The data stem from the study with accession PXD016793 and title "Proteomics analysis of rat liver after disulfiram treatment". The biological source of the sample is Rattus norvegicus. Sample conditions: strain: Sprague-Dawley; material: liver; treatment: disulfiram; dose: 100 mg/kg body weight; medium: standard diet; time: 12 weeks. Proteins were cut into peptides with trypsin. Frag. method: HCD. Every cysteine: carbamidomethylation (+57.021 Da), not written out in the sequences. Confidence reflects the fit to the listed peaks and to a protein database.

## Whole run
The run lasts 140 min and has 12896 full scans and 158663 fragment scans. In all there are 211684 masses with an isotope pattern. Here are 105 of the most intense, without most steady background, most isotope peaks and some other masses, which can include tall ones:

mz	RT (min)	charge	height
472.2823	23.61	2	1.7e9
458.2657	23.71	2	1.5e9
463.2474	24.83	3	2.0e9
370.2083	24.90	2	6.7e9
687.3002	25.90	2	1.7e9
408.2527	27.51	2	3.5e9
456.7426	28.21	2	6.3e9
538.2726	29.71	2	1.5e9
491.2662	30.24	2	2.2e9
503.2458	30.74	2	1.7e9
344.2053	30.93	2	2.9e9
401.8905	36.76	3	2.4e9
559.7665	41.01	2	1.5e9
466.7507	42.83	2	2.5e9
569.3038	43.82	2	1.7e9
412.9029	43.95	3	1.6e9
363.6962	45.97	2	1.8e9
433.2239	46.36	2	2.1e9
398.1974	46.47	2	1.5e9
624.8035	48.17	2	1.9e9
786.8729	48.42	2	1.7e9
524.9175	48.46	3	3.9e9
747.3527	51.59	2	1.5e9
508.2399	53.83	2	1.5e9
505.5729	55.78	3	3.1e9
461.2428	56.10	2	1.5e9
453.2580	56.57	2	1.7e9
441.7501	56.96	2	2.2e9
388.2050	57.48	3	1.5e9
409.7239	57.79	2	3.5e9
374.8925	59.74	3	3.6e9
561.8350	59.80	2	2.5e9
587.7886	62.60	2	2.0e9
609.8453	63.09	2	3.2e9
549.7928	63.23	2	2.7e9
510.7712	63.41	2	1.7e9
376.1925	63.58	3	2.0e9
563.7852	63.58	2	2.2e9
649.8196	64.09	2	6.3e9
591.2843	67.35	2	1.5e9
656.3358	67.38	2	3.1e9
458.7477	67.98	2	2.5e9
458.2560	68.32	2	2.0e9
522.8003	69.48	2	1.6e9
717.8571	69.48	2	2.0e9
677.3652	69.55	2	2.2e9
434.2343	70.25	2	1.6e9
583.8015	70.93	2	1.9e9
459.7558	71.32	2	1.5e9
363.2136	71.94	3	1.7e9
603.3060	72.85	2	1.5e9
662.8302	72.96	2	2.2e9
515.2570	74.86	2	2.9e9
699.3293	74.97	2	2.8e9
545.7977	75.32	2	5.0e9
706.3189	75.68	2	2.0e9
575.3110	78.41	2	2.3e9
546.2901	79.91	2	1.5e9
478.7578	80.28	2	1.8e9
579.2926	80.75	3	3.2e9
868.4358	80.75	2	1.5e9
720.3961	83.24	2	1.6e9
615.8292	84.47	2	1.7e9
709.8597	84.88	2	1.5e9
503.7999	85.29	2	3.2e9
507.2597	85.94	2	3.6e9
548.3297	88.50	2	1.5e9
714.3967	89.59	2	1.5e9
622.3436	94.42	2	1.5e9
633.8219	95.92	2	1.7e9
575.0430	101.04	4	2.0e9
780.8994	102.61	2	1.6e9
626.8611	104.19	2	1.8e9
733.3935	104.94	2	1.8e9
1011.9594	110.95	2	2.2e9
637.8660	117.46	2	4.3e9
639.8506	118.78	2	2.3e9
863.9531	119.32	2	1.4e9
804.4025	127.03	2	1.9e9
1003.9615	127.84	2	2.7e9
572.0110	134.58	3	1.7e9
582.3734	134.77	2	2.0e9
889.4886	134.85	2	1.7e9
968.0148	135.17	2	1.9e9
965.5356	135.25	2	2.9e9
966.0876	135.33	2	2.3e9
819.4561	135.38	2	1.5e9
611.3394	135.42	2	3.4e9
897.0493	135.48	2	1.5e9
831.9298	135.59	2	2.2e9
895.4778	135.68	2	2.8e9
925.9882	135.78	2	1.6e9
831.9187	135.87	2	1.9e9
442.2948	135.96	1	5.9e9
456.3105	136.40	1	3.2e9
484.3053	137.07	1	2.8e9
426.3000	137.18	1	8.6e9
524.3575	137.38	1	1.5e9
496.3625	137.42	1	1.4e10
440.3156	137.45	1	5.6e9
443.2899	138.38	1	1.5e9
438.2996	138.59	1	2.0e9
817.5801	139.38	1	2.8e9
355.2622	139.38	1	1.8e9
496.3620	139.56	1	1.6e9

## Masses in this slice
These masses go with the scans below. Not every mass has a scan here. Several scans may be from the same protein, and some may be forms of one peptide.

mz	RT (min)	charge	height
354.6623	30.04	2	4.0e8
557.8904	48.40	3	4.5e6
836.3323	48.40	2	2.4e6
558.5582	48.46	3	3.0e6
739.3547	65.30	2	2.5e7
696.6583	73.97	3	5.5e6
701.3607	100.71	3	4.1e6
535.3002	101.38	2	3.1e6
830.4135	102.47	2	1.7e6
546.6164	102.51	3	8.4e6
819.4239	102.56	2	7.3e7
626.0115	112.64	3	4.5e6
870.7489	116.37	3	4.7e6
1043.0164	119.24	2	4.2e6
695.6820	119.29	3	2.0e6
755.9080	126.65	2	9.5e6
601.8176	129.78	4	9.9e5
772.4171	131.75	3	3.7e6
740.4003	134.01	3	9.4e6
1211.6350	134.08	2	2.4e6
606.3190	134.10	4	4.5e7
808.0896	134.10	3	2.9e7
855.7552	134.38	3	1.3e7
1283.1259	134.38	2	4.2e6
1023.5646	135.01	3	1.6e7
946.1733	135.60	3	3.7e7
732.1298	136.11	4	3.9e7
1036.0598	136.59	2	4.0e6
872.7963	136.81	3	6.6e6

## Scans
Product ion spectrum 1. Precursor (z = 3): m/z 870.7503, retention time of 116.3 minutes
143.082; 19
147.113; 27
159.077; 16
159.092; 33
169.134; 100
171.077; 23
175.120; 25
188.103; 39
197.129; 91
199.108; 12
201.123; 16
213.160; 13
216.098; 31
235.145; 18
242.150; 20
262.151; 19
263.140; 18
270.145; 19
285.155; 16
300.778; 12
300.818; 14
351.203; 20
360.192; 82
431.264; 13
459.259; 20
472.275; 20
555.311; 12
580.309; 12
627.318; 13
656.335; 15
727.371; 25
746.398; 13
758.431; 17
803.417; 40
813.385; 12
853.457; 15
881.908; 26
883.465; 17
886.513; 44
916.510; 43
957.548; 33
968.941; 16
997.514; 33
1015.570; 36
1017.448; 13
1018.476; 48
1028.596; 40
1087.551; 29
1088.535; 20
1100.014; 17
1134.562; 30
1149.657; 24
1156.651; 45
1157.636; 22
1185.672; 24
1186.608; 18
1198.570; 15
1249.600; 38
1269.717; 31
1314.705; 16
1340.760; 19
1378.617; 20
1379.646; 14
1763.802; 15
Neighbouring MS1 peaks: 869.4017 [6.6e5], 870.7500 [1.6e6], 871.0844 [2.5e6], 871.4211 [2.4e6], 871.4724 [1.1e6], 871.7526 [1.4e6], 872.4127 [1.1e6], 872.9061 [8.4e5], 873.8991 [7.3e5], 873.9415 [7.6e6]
Assigned peaks: y1 +K at 147.11 | y3 +GF at 351.20 | y6 +SAA at 580.31 | y7 +F at 727.37 | y9 +GV at 883.47 | y10 +N at 997.51 | y11 +H at 1134.56 | y12 +N[+0.9840] at 1249.60 | y13 +E at 1378.62 | y16^2+ +PTW at 881.91 | y18^2+ +SS at 968.94 | y19^2+ +V at 1018.48 | y20^2+ +Y at 1100.01 | b2 +NT at 216.10 | b6-18 at 656.34 | a2 at 188.10 | a3 at 285.16 | int(PVY) at 360.19 | int(PVYV) at 459.26 | imm. W at 159.09
Putative IDs:
1. NTPVYVSSPTWEN[+0.9840]HNGVFSAAGFK (confidence 95%)
From: Aspartate aminotransferase, cytoplasmic (Got1, P13221)

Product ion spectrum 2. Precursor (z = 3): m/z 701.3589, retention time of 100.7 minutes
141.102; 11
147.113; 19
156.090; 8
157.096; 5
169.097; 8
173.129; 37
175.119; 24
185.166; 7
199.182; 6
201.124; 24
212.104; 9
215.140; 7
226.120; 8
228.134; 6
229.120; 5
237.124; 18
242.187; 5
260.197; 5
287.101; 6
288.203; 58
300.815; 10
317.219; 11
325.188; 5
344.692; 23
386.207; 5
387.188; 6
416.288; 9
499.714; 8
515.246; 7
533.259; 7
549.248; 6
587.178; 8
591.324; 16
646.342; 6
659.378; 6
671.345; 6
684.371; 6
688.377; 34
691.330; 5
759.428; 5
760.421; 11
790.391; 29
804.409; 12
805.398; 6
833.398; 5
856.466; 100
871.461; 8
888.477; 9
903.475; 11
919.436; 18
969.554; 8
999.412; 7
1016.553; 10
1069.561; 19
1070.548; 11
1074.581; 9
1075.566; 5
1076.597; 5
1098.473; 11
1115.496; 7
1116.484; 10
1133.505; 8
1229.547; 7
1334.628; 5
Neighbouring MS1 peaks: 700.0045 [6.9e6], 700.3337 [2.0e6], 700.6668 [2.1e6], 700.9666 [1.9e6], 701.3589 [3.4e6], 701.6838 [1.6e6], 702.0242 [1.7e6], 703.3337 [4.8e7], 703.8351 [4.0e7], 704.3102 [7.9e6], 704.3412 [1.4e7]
Assigned peaks: y1 +R at 175.12 | y5 at 591.32 | y6 +P at 688.38 | y6^2+ at 344.69 | y8 +PA at 856.47 | y9 +L at 969.55 | b10 at 1133.51 | y6-17 at 671.35 | b10-18 at 1115.50 | b10-17 at 1116.48
Putative IDs:
1. QCAVYHTSSVLPAPPFTAR (confidence 90%)
From: Sialate O-acetylesterase (Siae, P82450)

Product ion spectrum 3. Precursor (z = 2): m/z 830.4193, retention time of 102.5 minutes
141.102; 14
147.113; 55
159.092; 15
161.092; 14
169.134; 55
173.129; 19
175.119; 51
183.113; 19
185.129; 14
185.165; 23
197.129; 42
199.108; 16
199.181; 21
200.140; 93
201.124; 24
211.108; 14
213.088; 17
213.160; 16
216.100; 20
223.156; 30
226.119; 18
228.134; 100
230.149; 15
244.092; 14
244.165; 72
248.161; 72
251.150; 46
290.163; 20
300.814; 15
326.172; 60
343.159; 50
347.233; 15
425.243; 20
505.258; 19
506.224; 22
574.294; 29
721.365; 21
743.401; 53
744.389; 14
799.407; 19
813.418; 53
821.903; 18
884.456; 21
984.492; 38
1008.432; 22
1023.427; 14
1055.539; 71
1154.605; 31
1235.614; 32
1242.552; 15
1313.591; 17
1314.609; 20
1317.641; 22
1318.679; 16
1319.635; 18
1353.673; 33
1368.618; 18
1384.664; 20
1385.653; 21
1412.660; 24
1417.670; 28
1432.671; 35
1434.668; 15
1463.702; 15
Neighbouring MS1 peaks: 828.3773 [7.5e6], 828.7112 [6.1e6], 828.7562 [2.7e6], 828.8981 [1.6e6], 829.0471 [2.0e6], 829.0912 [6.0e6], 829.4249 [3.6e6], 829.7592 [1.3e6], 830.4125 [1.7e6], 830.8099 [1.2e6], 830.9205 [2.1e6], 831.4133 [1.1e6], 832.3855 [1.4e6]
Assigned peaks: y1 +K at 147.11 | y2 +T at 248.16 | y3 +V at 347.23 | y9 at 984.49 | y10 +A at 1055.54 | y11 +V at 1154.61 | y12 +Y at 1317.64 | y13 +D at 1432.67 | b2 +NL at 228.13 | b3 +D at 343.16 | b4 +Y at 506.22 | b11 at 1242.55 | b12 +A at 1313.59 | b13 +V at 1412.66 | y2-18 at 230.15 | b2-17 at 211.11 | a2 at 200.14 | a13 at 1384.66 | p-17^2+ at 821.90
Putative IDs:
1. NLDYVATSINEAVTK plus a sodium ion in place of a proton (+21.982 Da), site not determined (confidence 90%)
From: Aspartate aminotransferase, cytoplasmic (Got1, P13221)

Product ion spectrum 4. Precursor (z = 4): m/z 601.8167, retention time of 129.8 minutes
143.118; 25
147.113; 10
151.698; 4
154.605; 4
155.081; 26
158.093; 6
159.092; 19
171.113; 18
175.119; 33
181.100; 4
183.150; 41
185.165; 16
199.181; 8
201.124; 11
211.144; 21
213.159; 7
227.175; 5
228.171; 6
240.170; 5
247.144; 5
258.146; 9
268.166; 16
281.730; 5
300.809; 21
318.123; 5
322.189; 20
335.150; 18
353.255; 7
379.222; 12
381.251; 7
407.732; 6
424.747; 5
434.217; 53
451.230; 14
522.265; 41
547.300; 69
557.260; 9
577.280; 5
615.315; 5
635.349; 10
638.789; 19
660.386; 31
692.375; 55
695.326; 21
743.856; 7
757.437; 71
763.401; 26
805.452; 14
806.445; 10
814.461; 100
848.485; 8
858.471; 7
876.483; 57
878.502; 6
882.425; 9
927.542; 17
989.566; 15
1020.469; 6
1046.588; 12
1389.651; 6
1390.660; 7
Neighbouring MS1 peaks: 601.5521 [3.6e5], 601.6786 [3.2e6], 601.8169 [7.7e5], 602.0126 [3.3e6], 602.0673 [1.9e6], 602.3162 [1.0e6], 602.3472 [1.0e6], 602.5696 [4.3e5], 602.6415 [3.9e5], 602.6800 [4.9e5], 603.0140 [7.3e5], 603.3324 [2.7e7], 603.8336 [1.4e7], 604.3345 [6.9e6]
Assigned peaks: y1 +R at 175.12 | y2 +F at 322.19 | y3 +E at 451.23 | y4 +A at 522.27 | y5 +L at 635.35 | y6 +G at 692.38 | y7 +L at 805.45 | b10^2+ at 557.26 | b11^2+ +Y at 638.79 | b12 +L at 1389.65 | b12^2+ at 695.33 | b13^2+ +P at 743.86 | y1-17 at 158.09 | int(PILG) at 381.25 | b12 isotope at 1390.66
Putative IDs:
1. IAND[-18.0106]HSLNHEYLPILGLAEFR (confidence 45%)
2. IANDHS[-18.0106]LNHEYLPILGLAEFR (confidence 20%)
3. IANDHSLNHE[-18.0106]YLPILGLAEFR (confidence 15%)
Localization is not certain.
From: Aspartate aminotransferase, cytoplasmic (Got1, P13221)

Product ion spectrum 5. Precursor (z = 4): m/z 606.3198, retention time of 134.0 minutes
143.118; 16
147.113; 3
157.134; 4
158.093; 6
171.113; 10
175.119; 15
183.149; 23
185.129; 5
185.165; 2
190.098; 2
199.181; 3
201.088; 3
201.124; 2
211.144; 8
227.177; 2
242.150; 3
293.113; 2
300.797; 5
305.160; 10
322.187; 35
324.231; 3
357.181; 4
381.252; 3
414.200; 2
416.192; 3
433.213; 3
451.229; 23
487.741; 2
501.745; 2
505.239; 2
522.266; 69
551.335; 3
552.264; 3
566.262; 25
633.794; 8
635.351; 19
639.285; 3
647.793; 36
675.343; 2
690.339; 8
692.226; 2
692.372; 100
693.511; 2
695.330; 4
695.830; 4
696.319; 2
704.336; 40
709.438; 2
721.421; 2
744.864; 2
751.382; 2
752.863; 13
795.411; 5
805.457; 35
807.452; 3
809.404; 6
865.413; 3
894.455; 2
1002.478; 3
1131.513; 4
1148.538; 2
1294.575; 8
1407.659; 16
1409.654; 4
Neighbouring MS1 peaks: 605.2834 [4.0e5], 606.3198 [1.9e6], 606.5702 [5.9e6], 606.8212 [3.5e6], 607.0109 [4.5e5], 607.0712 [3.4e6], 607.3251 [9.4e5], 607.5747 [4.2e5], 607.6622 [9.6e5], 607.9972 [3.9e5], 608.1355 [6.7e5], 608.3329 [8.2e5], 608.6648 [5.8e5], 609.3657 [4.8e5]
Assigned peaks: y1 +R at 175.12 | y2 +F at 322.19 | y3 +E at 451.23 | y4 +A at 522.27 | y5 +L at 635.35 | y6 +G at 692.37 | y7 +L at 805.46 | b2 +IA at 185.13 | b4 +ND at 414.20 | b8 at 865.41 | b8^2+ at 433.21 | b9 +H at 1002.48 | b9^2+ at 501.75 | b10 +E at 1131.51 | b10^2+ at 566.26 | b11 +Y at 1294.58 | b11^2+ at 647.79 | b12 +L at 1407.66 | b12^2+ at 704.34 | b13^2+ +P at 752.86 | b14^2+ +I at 809.40 | b16^2+ +LG at 894.46 | y1-17 at 158.09 | y2-17 at 305.16 | y4-17 at 505.24 | y6-17 at 675.34 | b11-17^2+ at 639.29 | b12-18^2+ at 695.33 | a2 at 157.13 | int(LG-28) at 143.12 | int(LG) at 171.11 | int(LP-28) at 183.15 | int(IL-28) at 199.18 | int(AE) at 201.09 | int(SL) at 201.12 | int(LP) at 211.14 | int(IL) at 227.18 | int(GLA) at 242.15 | int(EY) at 293.11 | int(PILG) at 381.25 | b12-18^2+ isotope at 695.83
Putative IDs:
1. IANDHSLNHEYLPILGLAEFR (confidence 99%)
From: Aspartate aminotransferase, cytoplasmic (Got1, P13221)

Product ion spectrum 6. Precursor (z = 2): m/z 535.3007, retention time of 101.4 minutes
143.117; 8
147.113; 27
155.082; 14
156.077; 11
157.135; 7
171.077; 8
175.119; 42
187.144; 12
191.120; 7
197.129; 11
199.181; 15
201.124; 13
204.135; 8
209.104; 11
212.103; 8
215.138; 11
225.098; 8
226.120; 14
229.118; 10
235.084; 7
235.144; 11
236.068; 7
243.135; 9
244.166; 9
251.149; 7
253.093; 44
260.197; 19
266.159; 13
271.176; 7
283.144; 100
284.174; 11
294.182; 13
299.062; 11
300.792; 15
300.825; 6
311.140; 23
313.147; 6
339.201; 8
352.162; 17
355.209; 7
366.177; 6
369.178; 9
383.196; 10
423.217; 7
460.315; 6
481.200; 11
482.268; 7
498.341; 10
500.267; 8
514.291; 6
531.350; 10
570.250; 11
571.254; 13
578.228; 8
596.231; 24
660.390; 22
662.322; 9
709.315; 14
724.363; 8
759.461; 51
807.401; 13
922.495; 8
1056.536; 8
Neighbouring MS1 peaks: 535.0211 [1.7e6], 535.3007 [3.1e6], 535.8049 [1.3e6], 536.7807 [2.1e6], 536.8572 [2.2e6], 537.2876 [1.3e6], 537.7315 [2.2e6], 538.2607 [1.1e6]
Assigned peaks: y1 +K at 147.11 | y2 +L at 260.20 | y4 +SI at 460.32 | y5 +A at 531.35 | y6 +E at 660.39 | y7 +V at 759.46 | b2 +FY at 311.14 | a2 at 283.14
Putative IDs:
1. FYVEASILK (confidence 99%)
From: VPS35 endosomal protein-sorting factor-like (Vps35l, Q5XI83)

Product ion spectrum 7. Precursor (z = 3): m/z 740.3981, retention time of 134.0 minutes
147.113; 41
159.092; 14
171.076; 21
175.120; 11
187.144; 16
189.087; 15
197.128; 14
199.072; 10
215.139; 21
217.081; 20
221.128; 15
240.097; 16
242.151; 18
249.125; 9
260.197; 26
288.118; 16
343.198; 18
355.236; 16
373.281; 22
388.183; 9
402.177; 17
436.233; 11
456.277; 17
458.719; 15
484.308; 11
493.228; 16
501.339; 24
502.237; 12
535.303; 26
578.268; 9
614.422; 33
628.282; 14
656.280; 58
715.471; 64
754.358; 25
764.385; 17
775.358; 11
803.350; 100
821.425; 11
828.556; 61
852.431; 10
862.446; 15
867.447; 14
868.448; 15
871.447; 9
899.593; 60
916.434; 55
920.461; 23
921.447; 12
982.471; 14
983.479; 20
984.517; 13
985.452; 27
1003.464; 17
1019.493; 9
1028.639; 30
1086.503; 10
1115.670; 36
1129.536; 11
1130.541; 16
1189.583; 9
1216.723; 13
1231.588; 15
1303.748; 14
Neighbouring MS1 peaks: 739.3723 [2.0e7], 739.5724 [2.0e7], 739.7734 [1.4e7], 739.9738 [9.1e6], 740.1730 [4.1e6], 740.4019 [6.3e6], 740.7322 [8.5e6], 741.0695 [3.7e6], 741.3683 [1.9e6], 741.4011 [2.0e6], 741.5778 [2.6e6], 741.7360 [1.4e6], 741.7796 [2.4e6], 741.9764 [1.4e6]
Assigned peaks: y1 +K at 147.11 | y2 +I at 260.20 | y3 +L at 373.28 | y3^2+ at 187.14 | y4 +Q at 501.34 | y5 +L at 614.42 | y6 +T at 715.47 | y7 +L at 828.56 | y8 +A at 899.59 | y9 +E at 1028.64 | y10 +S at 1115.67 | y11 +T at 1216.72 | y12 +S at 1303.75 | b6 at 656.28 | b7 +F at 803.35 | b7^2+ at 402.18 | b8 +L at 916.43 | b8^2+ at 458.72 | b9 +S at 1003.46 | b9^2+ at 502.24 | y4-17 at 484.31 | b8-64 at 852.43 | b9-18 at 985.45 | b9-18^2+ at 493.23 | b10-18 at 1086.50 | a7 at 775.36 | int(ST-18) at 171.08 | int(ST) at 189.09 | int(LT-18) at 197.13 | int(SE-18) at 199.07 | int(LT) at 215.14 | int(SE) at 217.08 | int(LQ) at 242.15 | int(SEA) at 288.12 | int(TLQ) at 343.20 | int(LQL) at 355.24
Putative IDs:
1. M[+15.9949]QHSGVFLSTSEALTLQLIK (confidence 99%)
From: Isochorismatase domain-containing protein 2 (Isoc2, Q5U3Z3)

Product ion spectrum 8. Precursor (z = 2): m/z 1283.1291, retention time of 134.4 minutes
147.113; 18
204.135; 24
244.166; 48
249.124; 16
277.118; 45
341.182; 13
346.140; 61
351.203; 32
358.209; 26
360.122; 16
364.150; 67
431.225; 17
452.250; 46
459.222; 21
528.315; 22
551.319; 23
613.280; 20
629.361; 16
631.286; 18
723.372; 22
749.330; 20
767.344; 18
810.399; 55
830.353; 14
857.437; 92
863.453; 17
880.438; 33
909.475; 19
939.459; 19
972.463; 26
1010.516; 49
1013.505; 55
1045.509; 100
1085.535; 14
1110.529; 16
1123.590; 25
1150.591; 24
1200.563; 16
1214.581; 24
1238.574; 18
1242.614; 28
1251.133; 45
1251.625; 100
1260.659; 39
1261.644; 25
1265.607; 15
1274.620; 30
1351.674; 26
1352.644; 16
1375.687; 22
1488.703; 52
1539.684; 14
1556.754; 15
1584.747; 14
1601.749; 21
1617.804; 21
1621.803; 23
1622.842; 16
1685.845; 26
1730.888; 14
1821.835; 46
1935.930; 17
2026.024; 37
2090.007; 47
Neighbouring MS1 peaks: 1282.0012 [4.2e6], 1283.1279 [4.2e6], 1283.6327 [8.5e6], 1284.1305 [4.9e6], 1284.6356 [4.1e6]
Assigned peaks: y1 +K at 147.11 | y2 +P at 244.17 | y3 +N at 358.21 | y5 +GL at 528.32 | y6 +T at 629.36 | y8 +SF at 863.45 | y9 +F at 1010.52 | y11 +GM[+15.9949] at 1214.58 | y14 +EQI at 1584.75 | y15 +T at 1685.85 | y17 +HI at 1935.93 | b7 at 767.34 | b8 +I at 880.44 | b10 +TE at 1110.53 | b11 +Q at 1238.57 | b12 +I at 1351.67 | y3-17 at 341.18 | y11-64 at 1150.59 | b7-18 at 749.33 | p-64^2+ at 1251.13 | p-17^2+ at 1274.62 | p-64^2+ isotope at 1251.63
Putative IDs:
1. TPGTWSHITEQIGM[+15.9949]FSFTGLNPK (confidence 99%)
From: Aspartate aminotransferase, cytoplasmic (Got1, P13221)

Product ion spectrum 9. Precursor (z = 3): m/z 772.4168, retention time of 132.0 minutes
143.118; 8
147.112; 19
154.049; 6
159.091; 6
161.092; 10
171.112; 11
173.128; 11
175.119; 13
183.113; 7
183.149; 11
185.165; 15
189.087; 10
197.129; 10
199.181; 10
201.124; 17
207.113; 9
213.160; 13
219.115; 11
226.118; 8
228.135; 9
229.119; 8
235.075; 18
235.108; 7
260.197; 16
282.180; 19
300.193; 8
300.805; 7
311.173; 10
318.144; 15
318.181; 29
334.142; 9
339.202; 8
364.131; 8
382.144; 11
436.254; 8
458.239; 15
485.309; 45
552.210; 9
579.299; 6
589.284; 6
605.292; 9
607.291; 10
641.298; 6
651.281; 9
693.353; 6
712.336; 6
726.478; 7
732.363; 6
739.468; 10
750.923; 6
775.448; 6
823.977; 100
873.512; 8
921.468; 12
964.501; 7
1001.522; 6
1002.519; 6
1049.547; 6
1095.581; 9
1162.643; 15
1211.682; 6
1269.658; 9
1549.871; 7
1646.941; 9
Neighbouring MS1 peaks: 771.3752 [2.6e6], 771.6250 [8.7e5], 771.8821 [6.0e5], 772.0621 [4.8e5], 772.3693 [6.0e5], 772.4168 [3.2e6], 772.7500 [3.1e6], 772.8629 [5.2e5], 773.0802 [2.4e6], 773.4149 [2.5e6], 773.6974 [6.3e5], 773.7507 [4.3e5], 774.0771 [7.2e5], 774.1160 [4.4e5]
Assigned peaks: y1 +K at 147.11 | y2 +L at 260.20 | y4 +PQ at 485.31 | y6 +KL at 726.48 | y10 at 1211.68 | y13^2+ +PLQ at 775.45 | y14 +P at 1646.94 | y14^2+ at 823.98 | y15^2+ +V at 873.51 | b2 +TS at 189.09 | b17^2+ at 964.50 | b3-18 at 318.14 | b5-18 at 552.21 | b6-64 at 605.29 | b6-18 at 651.28 | a2 at 161.09 | int(SM[+15.9949]V) at 334.14 | int(PLQ) at 339.20 | int(FSM[+15.9949]-18) at 364.13 | int(FSM[+15.9949]) at 382.14 | int(PPLQ) at 436.25 | int(PPLQQE) at 693.35
Putative IDs:
1. TSFSM[+15.9949]VPPLQQELDKLPQLK (confidence 99%)
From: Isochorismatase domain-containing protein 2 (Isoc2, Q5U3Z3)

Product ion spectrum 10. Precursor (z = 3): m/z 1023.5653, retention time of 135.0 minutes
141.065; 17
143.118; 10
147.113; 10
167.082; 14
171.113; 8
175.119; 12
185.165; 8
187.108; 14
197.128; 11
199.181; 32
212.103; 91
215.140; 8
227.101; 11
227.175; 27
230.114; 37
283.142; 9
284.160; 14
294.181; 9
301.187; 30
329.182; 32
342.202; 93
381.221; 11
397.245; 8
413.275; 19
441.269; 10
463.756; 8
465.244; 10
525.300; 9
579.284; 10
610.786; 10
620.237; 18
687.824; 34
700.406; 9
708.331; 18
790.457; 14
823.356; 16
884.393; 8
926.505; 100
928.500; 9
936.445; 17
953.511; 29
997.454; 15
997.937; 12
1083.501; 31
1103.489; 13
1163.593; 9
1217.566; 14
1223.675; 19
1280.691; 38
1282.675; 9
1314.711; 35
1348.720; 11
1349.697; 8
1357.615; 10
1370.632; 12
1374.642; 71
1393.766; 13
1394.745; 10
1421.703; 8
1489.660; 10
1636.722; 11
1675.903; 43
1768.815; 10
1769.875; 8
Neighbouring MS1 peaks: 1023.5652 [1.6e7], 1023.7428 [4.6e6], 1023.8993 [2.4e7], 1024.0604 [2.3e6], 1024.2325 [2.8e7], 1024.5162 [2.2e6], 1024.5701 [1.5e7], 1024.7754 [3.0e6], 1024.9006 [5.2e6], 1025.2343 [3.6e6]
Assigned peaks: y1 +R at 175.12 | y7 at 700.41 | y9 +PE at 926.51 | y9^2+ at 463.76 | y12 +PTV at 1223.68 | y13 +G at 1280.69 | y25^2+ at 1314.71 | b2 +IL at 227.18 | b3 +D at 342.20 | b4 +V at 441.27 | b12 at 1393.77 | b15 +PQG at 1675.90 | a2 at 199.18 | a4 at 413.28 | int(PQG) at 283.14
Putative IDs:
1. ILDVPVLLTEHYPQGLGPTVPELGAQGVR (confidence 90%)
From: Isochorismatase domain-containing protein 2 (Isoc2, Q5U3Z3)

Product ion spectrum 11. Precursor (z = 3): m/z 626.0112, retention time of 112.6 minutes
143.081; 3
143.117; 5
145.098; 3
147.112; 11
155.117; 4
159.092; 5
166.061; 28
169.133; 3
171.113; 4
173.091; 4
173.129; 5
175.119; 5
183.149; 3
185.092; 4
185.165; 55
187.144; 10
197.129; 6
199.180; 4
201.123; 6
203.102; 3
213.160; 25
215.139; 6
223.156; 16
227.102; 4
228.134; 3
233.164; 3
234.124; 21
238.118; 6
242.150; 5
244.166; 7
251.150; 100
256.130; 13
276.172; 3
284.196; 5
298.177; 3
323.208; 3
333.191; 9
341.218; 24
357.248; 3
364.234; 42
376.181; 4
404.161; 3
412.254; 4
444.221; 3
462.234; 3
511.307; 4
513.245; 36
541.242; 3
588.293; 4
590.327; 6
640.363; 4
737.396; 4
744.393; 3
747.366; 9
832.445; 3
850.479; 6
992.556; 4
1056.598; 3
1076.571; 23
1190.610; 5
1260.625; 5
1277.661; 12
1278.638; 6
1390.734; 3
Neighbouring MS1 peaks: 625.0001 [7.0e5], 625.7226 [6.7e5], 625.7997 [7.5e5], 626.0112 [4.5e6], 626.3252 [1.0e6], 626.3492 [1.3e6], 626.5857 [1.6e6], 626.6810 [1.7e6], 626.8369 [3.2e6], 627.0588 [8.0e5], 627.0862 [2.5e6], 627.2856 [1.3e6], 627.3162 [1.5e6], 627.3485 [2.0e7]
Assigned peaks: y1 +K at 147.11 | y2 +W at 333.19 | y3 +E at 462.23 | y4 +K at 590.33 | y5 +F at 737.40 | y6 +L at 850.48 | y8 +PE at 1076.57 | y9 +N at 1190.61 | y10 +S at 1277.66 | y11 +L at 1390.73 | y14^2+ +ATT at 832.45 | b2 +IV at 213.16 | b3 +A at 284.20 | y3-18 at 444.22 | y10-17 at 1260.63 | a2 at 185.17 | int(PELFKE) at 744.39 | imm. W at 159.09
Putative IDs:
1. IVATTLSNPELFKEWK (confidence 99%)
From: Aspartate aminotransferase, cytoplasmic (Got1, P13221)

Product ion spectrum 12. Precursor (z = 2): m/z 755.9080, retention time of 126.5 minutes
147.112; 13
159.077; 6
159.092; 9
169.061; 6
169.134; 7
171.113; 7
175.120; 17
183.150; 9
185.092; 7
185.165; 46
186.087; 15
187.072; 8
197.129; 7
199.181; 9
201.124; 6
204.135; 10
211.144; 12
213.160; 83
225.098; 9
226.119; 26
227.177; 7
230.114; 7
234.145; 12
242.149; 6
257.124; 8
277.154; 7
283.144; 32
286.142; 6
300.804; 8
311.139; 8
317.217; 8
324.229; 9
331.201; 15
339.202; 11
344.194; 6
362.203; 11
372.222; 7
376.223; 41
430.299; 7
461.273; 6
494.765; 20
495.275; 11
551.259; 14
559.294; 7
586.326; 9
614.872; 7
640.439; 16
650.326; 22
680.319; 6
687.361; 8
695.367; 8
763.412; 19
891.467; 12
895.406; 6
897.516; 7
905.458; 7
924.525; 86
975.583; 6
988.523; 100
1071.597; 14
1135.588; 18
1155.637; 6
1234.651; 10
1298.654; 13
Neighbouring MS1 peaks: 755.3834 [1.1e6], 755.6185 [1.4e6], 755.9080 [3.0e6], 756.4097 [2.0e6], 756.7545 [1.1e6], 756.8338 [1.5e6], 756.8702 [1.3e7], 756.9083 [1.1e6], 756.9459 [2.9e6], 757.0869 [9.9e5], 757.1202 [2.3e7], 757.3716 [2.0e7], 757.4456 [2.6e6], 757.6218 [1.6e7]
Assigned peaks: y1 +R at 175.12 | y5 at 551.26 | y6 +V at 650.33 | y7 +I at 763.41 | y8 +Q at 891.47 | y9 +P at 988.52 | y9^2+ at 494.77 | y10 +F at 1135.59 | y11 +Y at 1298.65 | b2 +VL at 213.16 | b3 +Y at 376.22 | y6-64 at 586.33 | y9-64 at 924.53 | y10-64 at 1071.60 | y10-18^2+ at 559.29 | y11-64 at 1234.65 | a2 at 185.17 | int(PQ) at 226.12 | int(QI) at 242.15 | int(LY) at 277.15 | int(YF-28) at 283.14 | int(YF) at 311.14 | int(PQI) at 339.20
Putative IDs:
1. VLYFPQIVSM[+15.9949]AAR (confidence 99%)
From: Isochorismatase domain-containing protein 2 (Isoc2, Q5U3Z3)

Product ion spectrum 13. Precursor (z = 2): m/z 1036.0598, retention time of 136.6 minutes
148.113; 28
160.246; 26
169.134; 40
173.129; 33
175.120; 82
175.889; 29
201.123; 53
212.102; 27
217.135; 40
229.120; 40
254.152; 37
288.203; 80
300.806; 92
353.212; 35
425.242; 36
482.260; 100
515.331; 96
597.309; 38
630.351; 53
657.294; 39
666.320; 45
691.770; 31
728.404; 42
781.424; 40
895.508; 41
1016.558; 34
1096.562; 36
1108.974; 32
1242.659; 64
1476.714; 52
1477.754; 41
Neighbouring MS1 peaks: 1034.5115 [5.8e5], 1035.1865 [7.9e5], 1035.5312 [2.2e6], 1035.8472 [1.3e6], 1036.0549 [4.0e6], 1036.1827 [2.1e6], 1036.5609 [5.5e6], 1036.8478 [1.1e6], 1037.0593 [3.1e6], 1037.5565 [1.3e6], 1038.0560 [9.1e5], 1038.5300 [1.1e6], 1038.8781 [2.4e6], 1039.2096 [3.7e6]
Assigned peaks: y1 +R at 175.12 | y2 +L at 288.20 | y5 +HGD at 597.31 | y7 +LA at 781.42 | y11 at 1242.66 | b4 at 425.24 | b5 +G at 482.26
Putative IDs:
1. [-17.0265]-QSLLGLSFFNSILAHGDLR (confidence 90%)
From: VPS35 endosomal protein-sorting factor-like (Vps35l, Q5XI83)

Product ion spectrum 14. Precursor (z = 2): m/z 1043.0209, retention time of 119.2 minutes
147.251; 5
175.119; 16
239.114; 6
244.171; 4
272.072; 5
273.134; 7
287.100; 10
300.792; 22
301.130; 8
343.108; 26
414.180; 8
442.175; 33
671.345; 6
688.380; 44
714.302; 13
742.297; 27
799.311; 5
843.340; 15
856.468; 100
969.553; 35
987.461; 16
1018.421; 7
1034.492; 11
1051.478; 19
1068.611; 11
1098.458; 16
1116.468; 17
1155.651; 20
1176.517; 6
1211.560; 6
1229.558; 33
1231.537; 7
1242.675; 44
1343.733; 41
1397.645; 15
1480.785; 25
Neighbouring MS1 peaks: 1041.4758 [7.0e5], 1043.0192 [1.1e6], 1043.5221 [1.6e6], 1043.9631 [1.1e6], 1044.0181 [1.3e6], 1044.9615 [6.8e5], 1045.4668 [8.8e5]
Against scan 2, the neutral mass is about 17.03 Da lighter. The peaks in common include that scan's y1, y6, y8 and y9. Shifted by that mass: scan 2's b10 to 1116.47.
Assigned peaks: y1 +R at 175.12 | y6 at 688.38 | y8 +PA at 856.47 | y9 +L at 969.55 | y10 +V at 1068.61 | y11 +S at 1155.65 | y12 +S at 1242.68 | y13 +T at 1343.73 | y14 +H at 1480.79 | b2 +[-17.0265]-QC at 272.07 | b3 +A at 343.11 | b4 +V at 442.18 | b6 +YH at 742.30 | b7 +T at 843.34 | b10 +SSV at 1116.47 | b11 +L at 1229.56 | b13 +PA at 1397.65 | y6-17 at 671.35 | b10-18 at 1098.46 | b11-18 at 1211.56 | a4 at 414.18 | a6 at 714.30 | p-17^2+ at 1034.49 | int(HT) at 239.11 | int(YH-28) at 273.13 | int(YH) at 301.13
Putative IDs:
1. [-17.0265]-QCAVYHTSSVLPAPPFTAR (confidence 90%)
From: Sialate O-acetylesterase (Siae, P82450)

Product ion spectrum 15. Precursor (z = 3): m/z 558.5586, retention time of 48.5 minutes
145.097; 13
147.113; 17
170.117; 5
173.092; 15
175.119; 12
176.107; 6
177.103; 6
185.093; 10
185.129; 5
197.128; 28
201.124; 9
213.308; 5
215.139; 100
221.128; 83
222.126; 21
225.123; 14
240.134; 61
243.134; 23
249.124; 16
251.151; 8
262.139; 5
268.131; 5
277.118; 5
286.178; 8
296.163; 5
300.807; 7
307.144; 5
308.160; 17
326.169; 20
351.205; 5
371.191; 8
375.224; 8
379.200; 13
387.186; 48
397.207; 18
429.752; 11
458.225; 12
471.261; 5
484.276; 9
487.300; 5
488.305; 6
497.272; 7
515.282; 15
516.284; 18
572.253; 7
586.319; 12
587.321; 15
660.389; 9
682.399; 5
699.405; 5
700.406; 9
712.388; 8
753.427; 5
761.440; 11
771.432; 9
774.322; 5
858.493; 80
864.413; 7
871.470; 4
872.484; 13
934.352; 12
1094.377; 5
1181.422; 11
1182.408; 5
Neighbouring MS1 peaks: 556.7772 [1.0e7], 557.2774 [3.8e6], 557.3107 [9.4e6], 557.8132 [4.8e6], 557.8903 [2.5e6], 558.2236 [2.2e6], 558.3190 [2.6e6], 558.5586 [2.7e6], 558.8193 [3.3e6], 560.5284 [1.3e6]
Assigned peaks: y1 +K at 147.11 | y2 +C at 307.14 | y6 at 774.32 | y7 +C at 934.35 | y8 +C at 1094.38 | y9 +S at 1181.42 | b2 +TF at 249.12 | a2 at 221.13
Putative IDs:
1. TFEISCCSDHQCK via the M+2 peak (confidence 95%)
From: Sialate O-acetylesterase (Siae, P82450)

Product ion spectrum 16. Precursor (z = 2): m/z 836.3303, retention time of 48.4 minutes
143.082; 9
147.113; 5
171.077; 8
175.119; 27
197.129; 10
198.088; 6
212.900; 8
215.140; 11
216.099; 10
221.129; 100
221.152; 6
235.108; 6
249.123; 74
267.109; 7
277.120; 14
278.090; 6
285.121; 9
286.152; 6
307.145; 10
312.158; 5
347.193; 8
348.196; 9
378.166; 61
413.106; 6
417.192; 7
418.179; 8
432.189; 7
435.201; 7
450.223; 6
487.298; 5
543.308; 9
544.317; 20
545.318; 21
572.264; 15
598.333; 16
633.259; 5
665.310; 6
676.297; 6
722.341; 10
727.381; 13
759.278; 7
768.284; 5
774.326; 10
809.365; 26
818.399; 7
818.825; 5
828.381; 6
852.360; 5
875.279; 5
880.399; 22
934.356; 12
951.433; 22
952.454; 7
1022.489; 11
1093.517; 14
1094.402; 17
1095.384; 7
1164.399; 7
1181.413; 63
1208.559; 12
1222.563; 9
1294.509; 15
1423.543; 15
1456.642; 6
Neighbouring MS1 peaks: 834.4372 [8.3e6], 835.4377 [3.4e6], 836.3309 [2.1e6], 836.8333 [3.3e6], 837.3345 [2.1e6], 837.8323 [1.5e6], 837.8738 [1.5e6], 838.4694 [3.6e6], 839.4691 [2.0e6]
Assigned peaks: y1 +K at 147.11 | y2 +C at 307.15 | y3 +Q at 435.20 | y4 +H at 572.26 | y6 +SD at 774.33 | y7 +C at 934.36 | y8 +C at 1094.40 | y9 +S at 1181.41 | y10 +I at 1294.51 | y11 +E at 1423.54 | b2 +TF at 249.12 | b3 +E at 378.17 | y3-18 at 417.19 | y3-17 at 418.18 | y9-17 at 1164.40 | a2 at 221.13 | int(FE) at 277.12
Putative IDs:
1. TFEISCCSDHQCK (confidence 99%)
From: Sialate O-acetylesterase (Siae, P82450)

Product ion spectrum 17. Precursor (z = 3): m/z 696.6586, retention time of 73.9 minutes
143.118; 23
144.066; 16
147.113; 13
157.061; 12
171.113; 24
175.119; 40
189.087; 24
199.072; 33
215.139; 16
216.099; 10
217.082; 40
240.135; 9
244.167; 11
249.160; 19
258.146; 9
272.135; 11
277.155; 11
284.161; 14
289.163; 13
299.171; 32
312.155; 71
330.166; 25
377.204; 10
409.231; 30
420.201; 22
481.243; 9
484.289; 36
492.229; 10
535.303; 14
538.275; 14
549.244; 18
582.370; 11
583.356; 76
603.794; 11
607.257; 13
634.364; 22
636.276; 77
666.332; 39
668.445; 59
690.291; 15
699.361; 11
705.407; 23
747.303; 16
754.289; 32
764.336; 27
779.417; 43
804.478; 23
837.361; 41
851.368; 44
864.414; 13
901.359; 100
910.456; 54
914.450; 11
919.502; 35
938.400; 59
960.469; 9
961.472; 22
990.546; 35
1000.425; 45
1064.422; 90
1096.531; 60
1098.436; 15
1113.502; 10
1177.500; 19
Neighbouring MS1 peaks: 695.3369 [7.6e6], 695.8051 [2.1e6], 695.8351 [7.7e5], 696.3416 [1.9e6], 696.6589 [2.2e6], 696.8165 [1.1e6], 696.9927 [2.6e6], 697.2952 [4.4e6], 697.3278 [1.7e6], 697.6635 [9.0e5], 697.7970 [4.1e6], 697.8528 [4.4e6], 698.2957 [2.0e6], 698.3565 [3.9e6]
Assigned peaks: y1 +R at 175.12 | y2 +N at 289.16 | y3 +M at 420.20 | y4 +E at 549.24 | y5 +S at 636.28 | y6 +Q at 764.34 | y7 +S at 851.37 | y8 +S at 938.40 | y9 +C at 1098.44 | b2 +GL at 171.11 | b3 +Q at 299.17 | b5 +VH at 535.30 | b6 +V at 634.36 | b7 +A at 705.41 | b8 +V at 804.48 | b9 +D at 919.50 | b10 +A at 990.55 | y2-17 at 272.14 | y6-17 at 747.30 | y15-17^2+ at 837.36 | a2 at 143.12
Putative IDs:
1. GLQVHVAVDACSSQSEMNR (confidence 99%)
From: Isochorismatase domain-containing protein 2 (Isoc2, Q5U3Z3)
Apparently also in the isolation window: DTLYFM[+15.9949]DDTEK, 2+, precursor 697.30. Ions: y1 at 147.11 | b2 at 217.08 | b3 at 330.17 | y3 at 377.20 | y4 at 492.23 | y5 at 607.26 | y6 at 754.29 | y7 at 901.36 | y8 at 1064.42

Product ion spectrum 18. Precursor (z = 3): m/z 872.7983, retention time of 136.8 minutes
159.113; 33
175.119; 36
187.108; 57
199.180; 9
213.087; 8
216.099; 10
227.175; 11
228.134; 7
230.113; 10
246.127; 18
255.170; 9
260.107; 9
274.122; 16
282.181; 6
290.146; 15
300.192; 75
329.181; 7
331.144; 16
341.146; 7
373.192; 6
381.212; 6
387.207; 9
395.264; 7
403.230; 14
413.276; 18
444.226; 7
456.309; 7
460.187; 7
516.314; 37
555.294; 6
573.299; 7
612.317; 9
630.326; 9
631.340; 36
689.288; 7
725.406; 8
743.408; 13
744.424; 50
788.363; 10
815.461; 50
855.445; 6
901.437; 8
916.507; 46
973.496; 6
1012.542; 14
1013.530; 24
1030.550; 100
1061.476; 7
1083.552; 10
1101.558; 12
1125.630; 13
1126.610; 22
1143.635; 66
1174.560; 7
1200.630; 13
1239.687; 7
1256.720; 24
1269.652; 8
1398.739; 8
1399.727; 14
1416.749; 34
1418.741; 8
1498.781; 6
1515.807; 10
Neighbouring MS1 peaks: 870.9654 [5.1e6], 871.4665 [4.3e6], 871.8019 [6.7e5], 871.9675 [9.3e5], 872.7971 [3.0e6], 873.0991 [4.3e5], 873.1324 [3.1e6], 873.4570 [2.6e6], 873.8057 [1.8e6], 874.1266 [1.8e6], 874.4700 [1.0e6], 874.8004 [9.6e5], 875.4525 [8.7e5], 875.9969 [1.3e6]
Assigned peaks: y1 +R at 175.12 | y2 +D at 290.15 | y3 +L at 403.23 | y4 +L at 516.31 | y5 +D at 631.34 | y6 +L at 744.42 | y7 +A at 815.46 | y8 +T at 916.51 | y9 +N at 1030.55 | y10 +L at 1143.64 | y11 +I at 1256.72 | y12 +C at 1416.75 | y13 +V at 1515.81 | b2 +SV at 187.11 | b3 +L at 300.19 | b4 +L at 413.28 | b5 +C at 573.30 | b6 +G at 630.33 | b7 +I at 743.41 | b9 +ET at 973.50 | b10 +Q at 1101.56 | b11 +V at 1200.63 | y9-18 at 1012.54 | y9-17 at 1013.53 | y10-18 at 1125.63 | y10-17 at 1126.61 | y11-17 at 1239.69 | y12-18 at 1398.74 | y12-17 at 1399.73 | y13-17 at 1498.78 | b3-18 at 282.18 | b4-18 at 395.26 | b5-18 at 555.29 | b6-18 at 612.32 | b7-18 at 725.41 | b10-18 at 1083.55 | a2 at 159.11 | int(LL-28) at 199.18 | int(NT) at 216.10 | int(LL) at 227.18 | int(QV) at 228.13 | int(TQ) at 230.11 | int(LC-28) at 246.13 | int(VC) at 260.11 | int(LC) at 274.12 | int(TQV) at 329.18 | int(LCG) at 331.14 | int(VCI) at 373.19 | int(LLC) at 387.21 | int(LLCG) at 444.23 | int(CGIE) at 460.19
Putative IDs:
1. SVLLCGIETQVCILNTALDLLDR (confidence 99%)
From: Isochorismatase domain-containing protein 2 (Isoc2, Q5U3Z3)

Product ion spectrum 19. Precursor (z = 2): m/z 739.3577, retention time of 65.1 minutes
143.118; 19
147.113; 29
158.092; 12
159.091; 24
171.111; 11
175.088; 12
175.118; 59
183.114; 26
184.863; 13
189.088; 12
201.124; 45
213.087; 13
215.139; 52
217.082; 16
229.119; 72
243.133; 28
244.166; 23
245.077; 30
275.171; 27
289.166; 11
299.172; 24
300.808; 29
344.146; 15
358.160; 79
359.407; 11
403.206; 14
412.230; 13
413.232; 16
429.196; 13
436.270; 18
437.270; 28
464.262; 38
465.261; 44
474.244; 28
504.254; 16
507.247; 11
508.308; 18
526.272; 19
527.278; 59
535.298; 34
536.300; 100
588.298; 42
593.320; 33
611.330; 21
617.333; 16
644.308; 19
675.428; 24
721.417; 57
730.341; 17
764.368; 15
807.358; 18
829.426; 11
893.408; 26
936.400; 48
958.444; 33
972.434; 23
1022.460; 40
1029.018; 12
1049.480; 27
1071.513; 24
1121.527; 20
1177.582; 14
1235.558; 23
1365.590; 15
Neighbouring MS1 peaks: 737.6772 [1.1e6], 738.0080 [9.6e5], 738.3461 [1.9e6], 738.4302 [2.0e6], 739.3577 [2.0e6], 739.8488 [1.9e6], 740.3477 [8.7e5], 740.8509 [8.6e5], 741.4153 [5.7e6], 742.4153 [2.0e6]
Assigned peaks: no ion series assigned
Putative IDs: no reliable match
Several fragments fit a peptide of similar m/z: IDEVEEM[+15.9949]LTNNR, 2+, precursor 739.84. Ions: y1 at 175.12 | b2 at 229.12 | b3 at 358.16 | y3 at 403.21 | y4 at 504.25 | y5 at 617.33 | y6 at 764.37 | y8 at 1022.46 | y9 at 1121.53 | y11 at 1365.59

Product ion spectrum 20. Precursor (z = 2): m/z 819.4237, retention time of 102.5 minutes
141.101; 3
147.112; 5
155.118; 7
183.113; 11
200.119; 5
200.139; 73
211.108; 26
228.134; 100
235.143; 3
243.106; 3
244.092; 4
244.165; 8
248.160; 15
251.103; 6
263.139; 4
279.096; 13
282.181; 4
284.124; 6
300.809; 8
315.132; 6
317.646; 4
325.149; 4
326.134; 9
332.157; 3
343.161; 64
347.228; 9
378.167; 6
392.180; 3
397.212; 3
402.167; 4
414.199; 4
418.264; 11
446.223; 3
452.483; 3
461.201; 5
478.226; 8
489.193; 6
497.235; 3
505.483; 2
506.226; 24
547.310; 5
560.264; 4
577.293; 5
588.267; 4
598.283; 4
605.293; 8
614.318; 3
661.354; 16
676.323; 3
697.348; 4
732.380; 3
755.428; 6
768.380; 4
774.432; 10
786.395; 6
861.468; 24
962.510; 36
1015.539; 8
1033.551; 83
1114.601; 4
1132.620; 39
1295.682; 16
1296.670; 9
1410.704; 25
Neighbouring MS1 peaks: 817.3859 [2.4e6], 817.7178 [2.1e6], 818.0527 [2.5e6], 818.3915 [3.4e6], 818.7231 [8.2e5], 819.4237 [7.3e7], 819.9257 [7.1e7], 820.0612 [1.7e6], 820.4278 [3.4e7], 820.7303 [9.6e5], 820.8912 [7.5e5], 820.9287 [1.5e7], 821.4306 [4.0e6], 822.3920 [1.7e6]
Against scan 3, this peptide measures about 21.99 Da lighter. Recurring here: that scan's b2, b3, b4, y1, y2 and y3. Shifted by that mass: scan 3's y9 to 962.51, y10 to 1033.55, y11 to 1132.62, y13 to 1410.70.
Assigned peaks: y1 +K at 147.11 | y2 +T at 248.16 | y3 +V at 347.23 | y4 +A at 418.26 | y5 +E at 547.31 | y6 +N at 661.35 | y7 +I at 774.43 | y8 +S at 861.47 | y9 +T at 962.51 | y10 +A at 1033.55 | y11 +V at 1132.62 | y12 +Y at 1295.68 | y13 +D at 1410.70 | b2 +NL at 228.13 | b3 +D at 343.16 | b4 +Y at 506.23 | b5 +V at 605.29 | b6 +A at 676.32 | y10-18 at 1015.54 | y11-18 at 1114.60 | y13-17^2+ at 697.35 | b2-17 at 211.11 | b3-18 at 325.15 | b3-17 at 326.13 | b4-17 at 489.19 | b5-17 at 588.27 | a2 at 200.14 | a4 at 478.23 | a5 at 577.29 | int(YV-28) at 235.14 | int(NE) at 244.09 | int(DY-28) at 251.10 | int(YV) at 263.14 | int(DY) at 279.10 | int(NEA) at 315.13 | int(DYV) at 378.17 | int(LDY) at 392.18 | int(NEAV) at 414.20
Putative IDs:
1. NLDYVATSINEAVTK (confidence 99%)
From: Aspartate aminotransferase, cytoplasmic (Got1, P13221)

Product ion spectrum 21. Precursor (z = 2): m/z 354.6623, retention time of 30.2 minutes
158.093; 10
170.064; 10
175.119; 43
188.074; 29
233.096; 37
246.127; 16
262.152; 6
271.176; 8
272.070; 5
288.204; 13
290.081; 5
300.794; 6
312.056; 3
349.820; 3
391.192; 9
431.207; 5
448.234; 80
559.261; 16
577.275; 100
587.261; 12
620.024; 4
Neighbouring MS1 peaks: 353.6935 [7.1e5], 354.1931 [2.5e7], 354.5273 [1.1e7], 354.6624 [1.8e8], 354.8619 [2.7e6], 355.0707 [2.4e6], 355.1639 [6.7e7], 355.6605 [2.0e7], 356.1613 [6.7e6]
Assigned peaks: y6 at 577.28
Putative IDs:
1. MCAAAGK (confidence 30%)
From: RCG55808 (rCG_55808, A6JLT6), if the peptide is right

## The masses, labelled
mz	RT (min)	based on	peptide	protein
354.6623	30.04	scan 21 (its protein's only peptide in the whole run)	MCAAAGK (only a guess)	RCG55808 (A6JLT6), if the peptide is right (rests on one peptide)
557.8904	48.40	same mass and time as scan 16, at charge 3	TFEISCCSDHQCK	Siae
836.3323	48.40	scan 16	TFEISCCSDHQCK	Siae
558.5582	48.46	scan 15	TFEISCCSDHQCK via the M+2 peak	Siae
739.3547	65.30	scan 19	unassigned	-
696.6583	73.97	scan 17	GLQVHVAVDACSSQSEMNR	Isoc2
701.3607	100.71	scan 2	QCAVYHTSSVLPAPPFTAR	Siae
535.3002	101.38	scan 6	FYVEASILK	Vps35l
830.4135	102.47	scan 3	NLDYVATSINEAVTK with a sodium ion in place of a proton (+21.982 Da); the site is not settled	Got1
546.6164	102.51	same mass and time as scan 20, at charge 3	NLDYVATSINEAVTK	Got1
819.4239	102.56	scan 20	NLDYVATSINEAVTK	Got1
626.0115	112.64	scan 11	IVATTLSNPELFKEWK	Got1
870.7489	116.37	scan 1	NTPVYVSSPTWEN[+0.9840]HNGVFSAAGFK	Got1
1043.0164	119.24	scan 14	[-17.0265]-QCAVYHTSSVLPAPPFTAR	Siae
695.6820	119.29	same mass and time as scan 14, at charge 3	[-17.0265]-QCAVYHTSSVLPAPPFTAR	Siae
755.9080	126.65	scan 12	VLYFPQIVSM[+15.9949]AAR	Isoc2
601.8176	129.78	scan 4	IAND[-18.0106]HSLNHEYLPILGLAEFR (site uncertain)	Got1
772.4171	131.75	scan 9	TSFSM[+15.9949]VPPLQQELDKLPQLK	Isoc2
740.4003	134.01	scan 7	M[+15.9949]QHSGVFLSTSEALTLQLIK	Isoc2
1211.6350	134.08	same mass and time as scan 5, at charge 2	IANDHSLNHEYLPILGLAEFR	Got1
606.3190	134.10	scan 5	IANDHSLNHEYLPILGLAEFR	Got1
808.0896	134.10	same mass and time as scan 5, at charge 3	IANDHSLNHEYLPILGLAEFR	Got1
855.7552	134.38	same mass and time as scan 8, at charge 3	TPGTWSHITEQIGM[+15.9949]FSFTGLNPK	Got1
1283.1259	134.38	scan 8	TPGTWSHITEQIGM[+15.9949]FSFTGLNPK	Got1
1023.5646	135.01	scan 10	ILDVPVLLTEHYPQGLGPTVPELGAQGVR	Isoc2
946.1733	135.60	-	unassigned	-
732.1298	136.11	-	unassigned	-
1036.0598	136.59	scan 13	[-17.0265]-QSLLGLSFFNSILAHGDLR	Vps35l
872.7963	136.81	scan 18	SVLLCGIETQVCILNTALDLLDR	Isoc2

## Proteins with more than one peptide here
- Scans 1, 3, 4, 5, 8, 11 and 20: 5 peptides of Aspartate aminotransferase, cytoplasmic (Got1, P13221). These scans cover residues 61-81, 131-154, 306-321, 347-369 and 397-411 of its 413 residues.
- Scans 2, 14, 15 and 16: 2 peptides of Sialate O-acetylesterase (Siae, P82450). These scans cover residues 465-477 and 518-536 of its 542 residues.
- Scans 6 and 13: 2 peptides of VPS35 endosomal protein-sorting factor-like (Vps35l, Q5XI83). These scans cover residues 294-302 and 860-878 of its 936 residues.
- Scans 7, 9, 10, 12, 17 and 18: 6 peptides of Isochorismatase domain-containing protein 2 (Isoc2, Q5U3Z3). These scans cover residues 31-43, 50-78, 83-144 and 151-170 of its 210 residues.